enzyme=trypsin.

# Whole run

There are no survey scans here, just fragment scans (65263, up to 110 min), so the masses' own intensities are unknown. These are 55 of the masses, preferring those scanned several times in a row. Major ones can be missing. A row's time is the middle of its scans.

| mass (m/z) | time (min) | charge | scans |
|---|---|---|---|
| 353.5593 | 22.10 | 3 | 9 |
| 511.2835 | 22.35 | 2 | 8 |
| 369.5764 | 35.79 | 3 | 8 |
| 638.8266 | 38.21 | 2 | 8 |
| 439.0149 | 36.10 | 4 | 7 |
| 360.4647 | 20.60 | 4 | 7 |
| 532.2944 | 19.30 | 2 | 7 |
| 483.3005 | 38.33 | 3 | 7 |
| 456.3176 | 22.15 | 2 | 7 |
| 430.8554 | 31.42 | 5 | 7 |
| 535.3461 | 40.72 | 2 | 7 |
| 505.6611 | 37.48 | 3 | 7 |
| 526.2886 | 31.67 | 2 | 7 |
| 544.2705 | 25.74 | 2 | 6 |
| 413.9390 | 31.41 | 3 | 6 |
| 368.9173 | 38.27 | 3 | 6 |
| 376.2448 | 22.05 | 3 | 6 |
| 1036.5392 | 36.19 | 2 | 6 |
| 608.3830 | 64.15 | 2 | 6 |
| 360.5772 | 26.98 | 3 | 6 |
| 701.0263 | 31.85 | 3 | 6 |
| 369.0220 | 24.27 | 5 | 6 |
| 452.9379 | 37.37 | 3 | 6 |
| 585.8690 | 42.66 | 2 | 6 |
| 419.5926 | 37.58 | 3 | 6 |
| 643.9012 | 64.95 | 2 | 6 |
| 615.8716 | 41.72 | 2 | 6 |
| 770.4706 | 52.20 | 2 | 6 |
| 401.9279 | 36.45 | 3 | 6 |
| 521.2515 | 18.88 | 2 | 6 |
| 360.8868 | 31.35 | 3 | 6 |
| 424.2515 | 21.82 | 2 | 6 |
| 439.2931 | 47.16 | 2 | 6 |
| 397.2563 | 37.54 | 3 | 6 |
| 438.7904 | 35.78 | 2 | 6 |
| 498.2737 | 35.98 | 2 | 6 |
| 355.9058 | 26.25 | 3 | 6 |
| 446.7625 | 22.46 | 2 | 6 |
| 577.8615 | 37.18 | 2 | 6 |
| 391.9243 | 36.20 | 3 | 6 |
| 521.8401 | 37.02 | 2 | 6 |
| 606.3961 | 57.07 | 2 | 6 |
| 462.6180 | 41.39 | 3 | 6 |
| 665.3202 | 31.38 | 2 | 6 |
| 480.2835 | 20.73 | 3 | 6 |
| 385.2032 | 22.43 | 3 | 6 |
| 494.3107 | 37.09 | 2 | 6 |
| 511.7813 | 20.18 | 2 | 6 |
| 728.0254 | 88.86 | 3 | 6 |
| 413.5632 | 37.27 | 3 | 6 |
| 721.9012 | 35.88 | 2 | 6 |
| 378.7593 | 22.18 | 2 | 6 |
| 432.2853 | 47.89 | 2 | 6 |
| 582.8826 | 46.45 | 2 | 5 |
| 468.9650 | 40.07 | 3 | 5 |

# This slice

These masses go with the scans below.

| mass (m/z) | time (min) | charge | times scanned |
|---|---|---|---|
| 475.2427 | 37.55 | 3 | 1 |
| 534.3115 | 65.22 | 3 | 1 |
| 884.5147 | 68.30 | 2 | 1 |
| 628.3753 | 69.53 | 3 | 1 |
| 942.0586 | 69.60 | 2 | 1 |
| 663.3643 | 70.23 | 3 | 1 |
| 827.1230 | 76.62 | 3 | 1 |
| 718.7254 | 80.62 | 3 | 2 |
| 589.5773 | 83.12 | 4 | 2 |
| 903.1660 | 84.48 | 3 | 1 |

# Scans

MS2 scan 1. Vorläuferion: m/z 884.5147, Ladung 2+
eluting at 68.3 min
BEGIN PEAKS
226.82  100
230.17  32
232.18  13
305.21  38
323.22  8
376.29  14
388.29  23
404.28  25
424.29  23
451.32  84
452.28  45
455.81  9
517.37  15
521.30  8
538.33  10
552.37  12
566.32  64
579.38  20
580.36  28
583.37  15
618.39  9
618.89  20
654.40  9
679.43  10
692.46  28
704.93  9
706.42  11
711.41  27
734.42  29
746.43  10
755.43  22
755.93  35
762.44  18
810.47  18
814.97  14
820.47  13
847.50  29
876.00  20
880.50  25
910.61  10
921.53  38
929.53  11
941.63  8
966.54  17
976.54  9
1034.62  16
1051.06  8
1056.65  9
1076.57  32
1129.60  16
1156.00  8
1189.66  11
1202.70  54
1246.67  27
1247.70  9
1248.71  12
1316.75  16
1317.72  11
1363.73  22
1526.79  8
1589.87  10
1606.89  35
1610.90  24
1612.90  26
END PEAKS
Annotated peaks: 451.32 [y(1) +K[TMTpro]] | 579.38 [y(2) +Q] | 692.46 [y(3) +L] | 921.53 [y(5) +ND] | 1034.62 [y(6) +I] | 1202.70 [y(8) +PA] | 1316.75 [y(9) +N] | 452.28 [b(1) +[TMTpro]-F] | 566.32 [b(2) +N] | 734.42 [b(4) +PA] | 847.50 [b(5) +I] | 1076.57 [b(7) +ND] | 1189.66 [b(8) +L] | 1317.72 [b(9) +Q] | 424.29 [a(1)] | 538.33 [a(2)] | 706.42 [a(4)] | 876.00 [prec-NH3²⁺] | 305.21 [intact tag]
First choice: [TMTpro]-FNPAINDLQK[TMTpro], 99%

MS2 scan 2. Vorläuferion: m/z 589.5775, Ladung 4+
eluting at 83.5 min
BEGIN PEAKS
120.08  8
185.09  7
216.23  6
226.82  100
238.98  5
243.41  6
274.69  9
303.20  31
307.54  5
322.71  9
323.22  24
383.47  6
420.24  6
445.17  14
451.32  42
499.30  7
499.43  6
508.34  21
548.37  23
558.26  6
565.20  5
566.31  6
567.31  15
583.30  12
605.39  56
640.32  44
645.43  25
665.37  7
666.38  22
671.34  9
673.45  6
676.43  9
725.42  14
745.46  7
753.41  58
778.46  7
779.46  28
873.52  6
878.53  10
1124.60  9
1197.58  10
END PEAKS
Annotated peaks: 451.32 [y(1) +K[TMTpro]] | 508.34 [y(2) +G] | 605.39 [y(3) +P] | 303.20 [y(3)²⁺] | 676.43 [y(4) +A] | 583.30 [b(2) +[TMTpro]-YN[Deamidated]] | 640.32 [b(3) +G] | 753.41 [b(4) +L] | 1197.58 [b(8)] | 725.42 [a(4)] | 445.17 [PSME internal] | 558.26 [PSMEI internal] | 671.34 [PSMEIL internal]
First choice: [TMTpro]-YN[Deamidated]GLPSMEILGQAAPGK[TMTpro], 95%

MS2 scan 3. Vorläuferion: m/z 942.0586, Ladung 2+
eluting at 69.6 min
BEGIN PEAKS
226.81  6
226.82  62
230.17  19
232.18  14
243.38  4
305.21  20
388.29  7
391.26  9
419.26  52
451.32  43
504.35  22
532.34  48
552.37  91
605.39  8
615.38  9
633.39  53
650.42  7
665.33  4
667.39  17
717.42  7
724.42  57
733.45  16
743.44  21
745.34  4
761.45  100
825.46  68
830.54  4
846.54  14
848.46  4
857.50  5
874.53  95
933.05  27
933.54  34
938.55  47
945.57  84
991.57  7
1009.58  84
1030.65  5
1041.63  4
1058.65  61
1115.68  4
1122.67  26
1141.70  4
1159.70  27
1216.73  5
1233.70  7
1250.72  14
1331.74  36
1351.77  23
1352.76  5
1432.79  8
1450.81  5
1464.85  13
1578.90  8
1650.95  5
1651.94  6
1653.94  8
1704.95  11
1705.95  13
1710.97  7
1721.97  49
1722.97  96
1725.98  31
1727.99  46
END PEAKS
Annotated peaks: 451.32 [y(1) +K[TMTpro]] | 552.37 [y(2) +T] | 667.39 [y(3) +D] | 724.42 [y(4) +G] | 825.46 [y(5) +T] | 938.55 [y(6) +L] | 1009.58 [y(7) +A] | 1122.67 [y(8) +I] | 1250.72 [y(9) +Q] | 1351.77 [y(10) +T] | 1464.85 [y(11) +L] | 419.26 [b(1) +[TMTpro]-N] | 532.34 [b(2) +L] | 633.39 [b(3) +T] | 761.45 [b(4) +Q] | 874.53 [b(5) +I] | 945.57 [b(6) +A] | 1058.65 [b(7) +L] | 1159.70 [b(8) +T] | 1216.73 [b(9) +G] | 1331.74 [b(10) +D] | 1432.79 [b(11) +T] | 991.57 [y(7)-H2O] | 1233.70 [y(9)-NH3] | 615.38 [b(3)-H2O] | 743.44 [b(4)-H2O] | 857.50 [b(5)-NH3] | 1041.63 [b(7)-NH3] | 1141.70 [b(8)-H2O] | 391.26 [a(1)] | 504.35 [a(2)] | 605.39 [a(3)] | 733.45 [a(4)] | 846.54 [a(5)] | 1030.65 [a(7)] | 933.05 [prec-H2O²⁺] | 933.54 [prec-NH3²⁺] | 305.21 [intact tag]
First choice: [TMTpro]-NLTQIALTGDTK[TMTpro], 99%

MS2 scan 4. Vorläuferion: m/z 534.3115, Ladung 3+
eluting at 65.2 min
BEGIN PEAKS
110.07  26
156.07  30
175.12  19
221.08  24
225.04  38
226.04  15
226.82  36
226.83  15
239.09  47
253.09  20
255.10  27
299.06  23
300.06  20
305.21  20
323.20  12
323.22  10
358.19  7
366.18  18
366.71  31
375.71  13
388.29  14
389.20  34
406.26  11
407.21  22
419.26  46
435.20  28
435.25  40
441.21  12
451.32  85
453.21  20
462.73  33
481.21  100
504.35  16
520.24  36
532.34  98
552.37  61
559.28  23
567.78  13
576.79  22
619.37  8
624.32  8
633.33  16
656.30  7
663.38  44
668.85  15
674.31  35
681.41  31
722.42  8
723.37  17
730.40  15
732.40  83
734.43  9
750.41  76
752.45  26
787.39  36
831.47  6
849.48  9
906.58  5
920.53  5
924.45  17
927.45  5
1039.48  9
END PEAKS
Annotated peaks: 451.32 [y(1) +K[TMTpro]] | 552.37 [y(2) +T] | 681.41 [y(3) +E] | 752.45 [y(4) +A] | 419.26 [b(1) +[TMTpro]-N] | 532.34 [b(2) +L] | 663.38 [b(3) +M] | 750.41 [b(4) +S] | 849.48 [b(5) +V] | 734.43 [y(4)-H2O] | 732.40 [b(4)-H2O] | 831.47 [b(5)-H2O] | 504.35 [a(2)] | 722.42 [a(4)] | 305.21 [intact tag]
First choice: [TMTpro]-NLMSVAETK[TMTpro], 99%

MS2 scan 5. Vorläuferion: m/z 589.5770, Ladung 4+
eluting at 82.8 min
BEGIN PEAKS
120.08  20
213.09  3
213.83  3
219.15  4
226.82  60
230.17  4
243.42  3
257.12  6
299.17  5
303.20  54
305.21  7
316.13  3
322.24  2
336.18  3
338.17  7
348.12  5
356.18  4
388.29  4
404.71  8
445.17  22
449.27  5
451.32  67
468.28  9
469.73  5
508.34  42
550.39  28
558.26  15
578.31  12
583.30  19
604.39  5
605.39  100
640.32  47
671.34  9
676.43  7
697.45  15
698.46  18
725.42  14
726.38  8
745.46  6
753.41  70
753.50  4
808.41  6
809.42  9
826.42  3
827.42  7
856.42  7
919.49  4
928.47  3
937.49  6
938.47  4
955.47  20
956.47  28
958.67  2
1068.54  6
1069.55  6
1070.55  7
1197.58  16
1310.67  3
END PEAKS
Same precursor as scan 2. Recurring here: that scan's b(3), b(4), b(8), y(1), y(2), y(3), y(3)²⁺ and y(4).
Annotated peaks: 451.32 [y(1) +K[TMTpro]] | 508.34 [y(2) +G] | 605.39 [y(3) +P] | 303.20 [y(3)²⁺] | 676.43 [y(4) +A] | 468.28 [b(1) +[TMTpro]-Y] | 583.30 [b(2) +N[Deamidated]] | 640.32 [b(3) +G] | 753.41 [b(4) +L] | 937.49 [b(6) +PS] | 1068.54 [b(7) +M] | 1197.58 [b(8) +E] | 1310.67 [b(9) +I] | 919.49 [b(6)-H2O] | 257.12 [GQA internal] | 299.17 [LGQ internal] | 316.13 [PSM internal] | 348.12 [SME internal] | 445.17 [PSME internal] | 558.26 [PSMEI internal] | 671.34 [PSMEIL internal] | 305.21 [intact tag]
First choice: [TMTpro]-YN[Deamidated]GLPSMEILGQAAPGK[TMTpro], 99%

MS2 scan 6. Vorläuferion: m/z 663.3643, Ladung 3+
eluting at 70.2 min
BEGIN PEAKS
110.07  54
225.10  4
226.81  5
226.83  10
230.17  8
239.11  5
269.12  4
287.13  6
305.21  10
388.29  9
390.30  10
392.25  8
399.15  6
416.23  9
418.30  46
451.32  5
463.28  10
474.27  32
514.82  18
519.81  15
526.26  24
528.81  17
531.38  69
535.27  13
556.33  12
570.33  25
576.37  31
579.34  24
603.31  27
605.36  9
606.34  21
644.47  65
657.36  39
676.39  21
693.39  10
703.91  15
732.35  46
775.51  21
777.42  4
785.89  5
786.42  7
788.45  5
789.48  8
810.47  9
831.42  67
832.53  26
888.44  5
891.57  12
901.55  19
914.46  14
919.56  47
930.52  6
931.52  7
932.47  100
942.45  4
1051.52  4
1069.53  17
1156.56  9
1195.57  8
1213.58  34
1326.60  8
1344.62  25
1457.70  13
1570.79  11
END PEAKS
Annotated peaks: 474.27 [y(4)] | 603.31 [y(5) +E] | 732.35 [y(6) +E] | 831.42 [y(7) +V] | 932.47 [y(8) +T] | 1069.53 [y(9) +H] | 535.27 [y(9)²⁺] | 1156.56 [y(10) +S] | 1213.58 [y(11) +G] | 1344.62 [y(12) +M] | 1457.70 [y(13) +I] | 1570.79 [y(14) +I] | 785.89 [y(14)²⁺] | 418.30 [b(1) +[TMTpro]-I] | 531.38 [b(2) +I] | 644.47 [b(3) +I] | 775.51 [b(4) +M] | 832.53 [b(5) +G] | 919.56 [b(6) +S] | 528.81 [b(7)²⁺ +H] | 579.34 [b(8)²⁺ +T] | 693.39 [b(10)²⁺ +VE] | 786.42 [b(12)²⁺ +EG] | 287.13 [y(2)-NH3] | 914.46 [y(8)-H2O] | 1051.52 [y(9)-H2O] | 526.26 [y(9)-H2O²⁺] | 1195.57 [y(11)-H2O] | 1326.60 [y(12)-H2O] | 901.55 [b(6)-H2O] | 519.81 [b(7)-H2O²⁺] | 570.33 [b(8)-H2O²⁺] | 777.42 [b(12)-H2O²⁺] | 390.30 [a(1)] | 891.57 [a(6)] | 657.36 [prec-H2O³⁺] | 225.10 [SH internal] | 239.11 [HT internal] | 110.07 [Imm-H] | 305.21 [intact tag]
First choice: [TMTpro]-IIIMGSHTVEEGIER, 99%

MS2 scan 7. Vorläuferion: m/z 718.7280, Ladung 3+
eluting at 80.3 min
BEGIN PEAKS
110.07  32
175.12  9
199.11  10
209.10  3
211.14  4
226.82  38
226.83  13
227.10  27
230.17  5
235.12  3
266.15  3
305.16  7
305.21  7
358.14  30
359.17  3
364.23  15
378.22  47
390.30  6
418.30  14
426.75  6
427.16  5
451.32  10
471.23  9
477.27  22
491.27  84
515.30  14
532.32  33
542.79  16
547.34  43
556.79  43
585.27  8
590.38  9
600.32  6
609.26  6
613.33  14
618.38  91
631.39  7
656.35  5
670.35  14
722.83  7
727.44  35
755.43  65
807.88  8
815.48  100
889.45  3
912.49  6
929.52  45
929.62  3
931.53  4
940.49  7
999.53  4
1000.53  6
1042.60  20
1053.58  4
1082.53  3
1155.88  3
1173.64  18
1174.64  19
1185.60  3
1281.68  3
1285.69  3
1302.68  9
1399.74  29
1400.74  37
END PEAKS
Annotated peaks: 175.12 [y(1) +R] | 532.32 [y(4) +PLF] | 631.39 [y(5) +V] | 815.48 [y(7) +PS] | 929.52 [y(8) +N] | 1042.60 [y(9) +L] | 1173.64 [y(10) +M] | 1302.68 [y(11) +E] | 1399.74 [y(12) +P] | 418.30 [b(1) +[TMTpro]-L] | 547.34 [b(2) +Q[Deamidated]] | 618.38 [b(3) +A] | 755.43 [b(4) +H] | 378.22 [b(4)²⁺] | 426.75 [b(5)²⁺ +P] | 491.27 [b(6)²⁺ +E] | 556.79 [b(7)²⁺ +M] | 613.33 [b(8)²⁺ +L] | 670.35 [b(9)²⁺ +N] | 305.16 [y(2)-NH3] | 515.30 [y(4)-NH3] | 912.49 [y(8)-NH3] | 390.30 [a(1)] | 590.38 [a(3)] | 727.44 [a(4)] | 199.11 [PE-CO internal] | 209.10 [AH internal] | 211.14 [PL internal] | 227.10 [PE internal] | 235.12 [HP internal] | 358.14 [PEM internal] | 359.17 [MLN internal] | 471.23 [PEML internal] | 585.27 [PEMLN internal] | 110.07 [Imm-H] | 305.21 [intact tag] | 1174.64 [y(10) isotope] | 1400.74 [y(12) isotope]
First choice: [TMTpro]-LQ[Deamidated]AHPEMLNPSVPLFR, 99%

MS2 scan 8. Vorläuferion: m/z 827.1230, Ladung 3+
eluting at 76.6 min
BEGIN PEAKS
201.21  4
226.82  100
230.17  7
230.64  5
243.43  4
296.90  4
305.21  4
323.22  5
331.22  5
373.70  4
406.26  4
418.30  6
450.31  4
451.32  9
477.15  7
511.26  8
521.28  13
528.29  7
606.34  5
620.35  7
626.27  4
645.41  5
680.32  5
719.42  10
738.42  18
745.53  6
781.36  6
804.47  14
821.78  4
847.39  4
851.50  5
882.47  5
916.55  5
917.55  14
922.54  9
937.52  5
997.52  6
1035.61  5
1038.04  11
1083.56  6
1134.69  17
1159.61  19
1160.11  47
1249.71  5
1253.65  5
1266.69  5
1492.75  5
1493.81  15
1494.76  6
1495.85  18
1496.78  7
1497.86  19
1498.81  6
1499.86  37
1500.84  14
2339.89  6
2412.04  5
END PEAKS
Annotated peaks: 331.22 [y(2) +RR] | 230.64 [y(3)²⁺ +E] | 937.52 [y(16)²⁺] | 406.26 [b(1) +[TMTpro]-T] | 606.34 [b(3) +AE] | 719.42 [b(4) +L] | 882.47 [b(5) +Y] | 1083.56 [b(7) +SN] | 1253.65 [b(9) +LG] | 997.52 [y(8)-NH3] | 1266.69 [y(11)-NH3] | 1493.81 [y(13)-NH3] | 305.21 [intact tag]
First choice: [TMTpro]-TAELYSNLGIVQLAQNERR, 90%
Probable co-eluting peptide: [TMTpro]-TDVLALPLPQQR/2 at m/z 827.99, with 521.28 [b(2)] | 528.29 [y(4)] | 620.35 [b(3)] | 738.42 [y(6)] | 804.47 [b(5)] | 851.50 [y(7)] | 917.55 [b(6)] | 922.54 [y(8)] | 1134.69 [y(10)] | 1249.71 [y(11)]

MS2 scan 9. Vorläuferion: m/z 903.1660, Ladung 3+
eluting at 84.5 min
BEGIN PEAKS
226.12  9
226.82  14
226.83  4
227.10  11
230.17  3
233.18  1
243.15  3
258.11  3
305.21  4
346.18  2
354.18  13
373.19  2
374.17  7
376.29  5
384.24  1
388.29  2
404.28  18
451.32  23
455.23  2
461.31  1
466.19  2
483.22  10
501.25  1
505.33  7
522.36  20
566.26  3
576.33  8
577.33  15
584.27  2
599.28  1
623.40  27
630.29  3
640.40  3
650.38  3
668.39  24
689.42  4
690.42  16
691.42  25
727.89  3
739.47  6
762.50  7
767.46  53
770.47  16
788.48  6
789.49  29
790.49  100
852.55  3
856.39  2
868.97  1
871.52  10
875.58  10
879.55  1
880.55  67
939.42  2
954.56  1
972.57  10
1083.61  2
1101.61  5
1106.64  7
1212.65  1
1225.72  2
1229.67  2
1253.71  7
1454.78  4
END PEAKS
Annotated peaks: 451.32 [y(1) +K[TMTpro]] | 522.36 [y(2) +A] | 623.40 [y(3) +T] | 770.47 [y(4) +F] | 871.52 [y(5) +T] | 972.57 [y(6) +T] | 1101.61 [y(7) +E] | 1229.67 [y(8) +Q] | 1454.78 [y(10) +PQ] | 727.89 [y(10)²⁺] | 404.28 [b(1) +[TMTpro]-V] | 505.33 [b(2) +T] | 668.39 [b(3) +Y] | 767.46 [b(4) +V] | 880.55 [b(5) +I] | 1106.64 [b(7) +PE] | 1253.71 [b(8) +F] | 954.56 [y(6)-H2O] | 1083.61 [y(7)-H2O] | 1212.65 [y(8)-NH3] | 650.38 [b(3)-H2O] | 376.29 [a(1)] | 640.40 [a(3)] | 739.47 [a(4)] | 852.55 [a(5)] | 1225.72 [a(8)] | 226.12 [PQ internal] | 227.10 [PE internal] | 258.11 [QE internal] | 354.18 [PQQ internal] | 373.19 [FPQ internal] | 374.17 [PEF internal] | 483.22 [PQQE internal] | 501.25 [FPQQ internal] | 584.27 [PQQET internal] | 305.21 [intact tag]
First choice: [TMTpro]-VTYVIPEFPQQETTFTAK[TMTpro], 99%

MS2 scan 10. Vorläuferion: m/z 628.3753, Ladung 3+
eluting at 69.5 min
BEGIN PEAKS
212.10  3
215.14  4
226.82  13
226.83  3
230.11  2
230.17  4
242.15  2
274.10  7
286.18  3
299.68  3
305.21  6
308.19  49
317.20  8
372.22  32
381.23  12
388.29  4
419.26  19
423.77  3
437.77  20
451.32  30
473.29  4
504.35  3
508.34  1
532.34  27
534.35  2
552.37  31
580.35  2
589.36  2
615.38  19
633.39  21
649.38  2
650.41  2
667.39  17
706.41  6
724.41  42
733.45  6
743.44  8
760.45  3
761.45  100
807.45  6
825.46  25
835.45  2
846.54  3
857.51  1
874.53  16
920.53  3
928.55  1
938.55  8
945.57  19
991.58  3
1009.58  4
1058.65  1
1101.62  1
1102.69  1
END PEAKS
Same neutral mass as scan 3, at another charge and at about the same time. Recurring here: scan 3's b(7), y(1), y(2), y(3), y(4), y(5), y(6) and y(7).
Annotated peaks: 451.32 [y(1) +K[TMTpro]] | 552.37 [y(2) +T] | 667.39 [y(3) +D] | 724.41 [y(4) +G] | 825.46 [y(5) +T] | 938.55 [y(6) +L] | 1009.58 [y(7) +A] | 419.26 [b(1) +[TMTpro]-N] | 532.34 [b(2) +L] | 633.39 [b(3) +T] | 761.45 [b(4) +Q] | 874.53 [b(5) +I] | 945.57 [b(6) +A] | 1058.65 [b(7) +L] | 534.35 [y(2)-H2O] | 649.38 [y(3)-H2O] | 706.41 [y(4)-H2O] | 807.45 [y(5)-H2O] | 920.53 [y(6)-H2O] | 991.58 [y(7)-H2O] | 615.38 [b(3)-H2O] | 743.44 [b(4)-H2O] | 857.51 [b(5)-NH3] | 928.55 [b(6)-NH3] | 504.35 [a(2)] | 733.45 [a(4)] | 846.54 [a(5)] | 212.10 [TQ-H2O internal] | 215.14 [LT internal] | 230.11 [TQ internal] | 242.15 [QI internal] | 274.10 [TGD internal] | 286.18 [ALT internal] | 305.21 [intact tag]
First choice: [TMTpro]-NLTQIALTGDTK[TMTpro], 99%

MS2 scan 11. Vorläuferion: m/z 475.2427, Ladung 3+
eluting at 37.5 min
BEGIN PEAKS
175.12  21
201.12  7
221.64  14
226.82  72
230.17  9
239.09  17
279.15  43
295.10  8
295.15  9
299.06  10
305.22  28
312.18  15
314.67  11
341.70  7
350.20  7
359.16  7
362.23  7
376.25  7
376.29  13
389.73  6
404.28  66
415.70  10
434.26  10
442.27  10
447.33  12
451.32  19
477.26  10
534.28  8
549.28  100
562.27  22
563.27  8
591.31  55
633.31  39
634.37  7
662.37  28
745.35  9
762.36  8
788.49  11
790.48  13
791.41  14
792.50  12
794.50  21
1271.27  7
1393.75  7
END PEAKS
Annotated peaks: 175.12 [y(1) +R] | 312.18 [y(2) +H] | 562.27 [y(4) +SY] | 633.31 [y(5) +A] | 762.36 [y(6) +E] | 434.26 [b(1) +[TMTpro]-E] | 549.28 [b(2) +D] | 662.37 [b(3) +L] | 791.41 [b(4) +E] | 295.15 [y(2)-NH3] | 634.37 [a(3)] | 305.22 [intact tag]
First choice: [TMTpro]-EDLEASYHR, 99%

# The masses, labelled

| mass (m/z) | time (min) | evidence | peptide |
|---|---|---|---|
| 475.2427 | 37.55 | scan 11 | [TMTpro]-EDLEASYHR |
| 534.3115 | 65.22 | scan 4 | [TMTpro]-NLMSVAETK[TMTpro] |
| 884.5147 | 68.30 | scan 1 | [TMTpro]-FNPAINDLQK[TMTpro] |
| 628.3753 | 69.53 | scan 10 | [TMTpro]-NLTQIALTGDTK[TMTpro] |
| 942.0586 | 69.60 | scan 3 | [TMTpro]-NLTQIALTGDTK[TMTpro] |
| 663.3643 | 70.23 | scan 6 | [TMTpro]-IIIMGSHTVEEGIER |
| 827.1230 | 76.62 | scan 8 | [TMTpro]-TAELYSNLGIVQLAQNERR |
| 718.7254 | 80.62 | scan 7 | [TMTpro]-LQ[Deamidated]AHPEMLNPSVPLFR |
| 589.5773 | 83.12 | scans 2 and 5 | [TMTpro]-YN[Deamidated]GLPSMEILGQAAPGK[TMTpro] |
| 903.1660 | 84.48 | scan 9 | [TMTpro]-VTYVIPEFPQQETTFTAK[TMTpro] |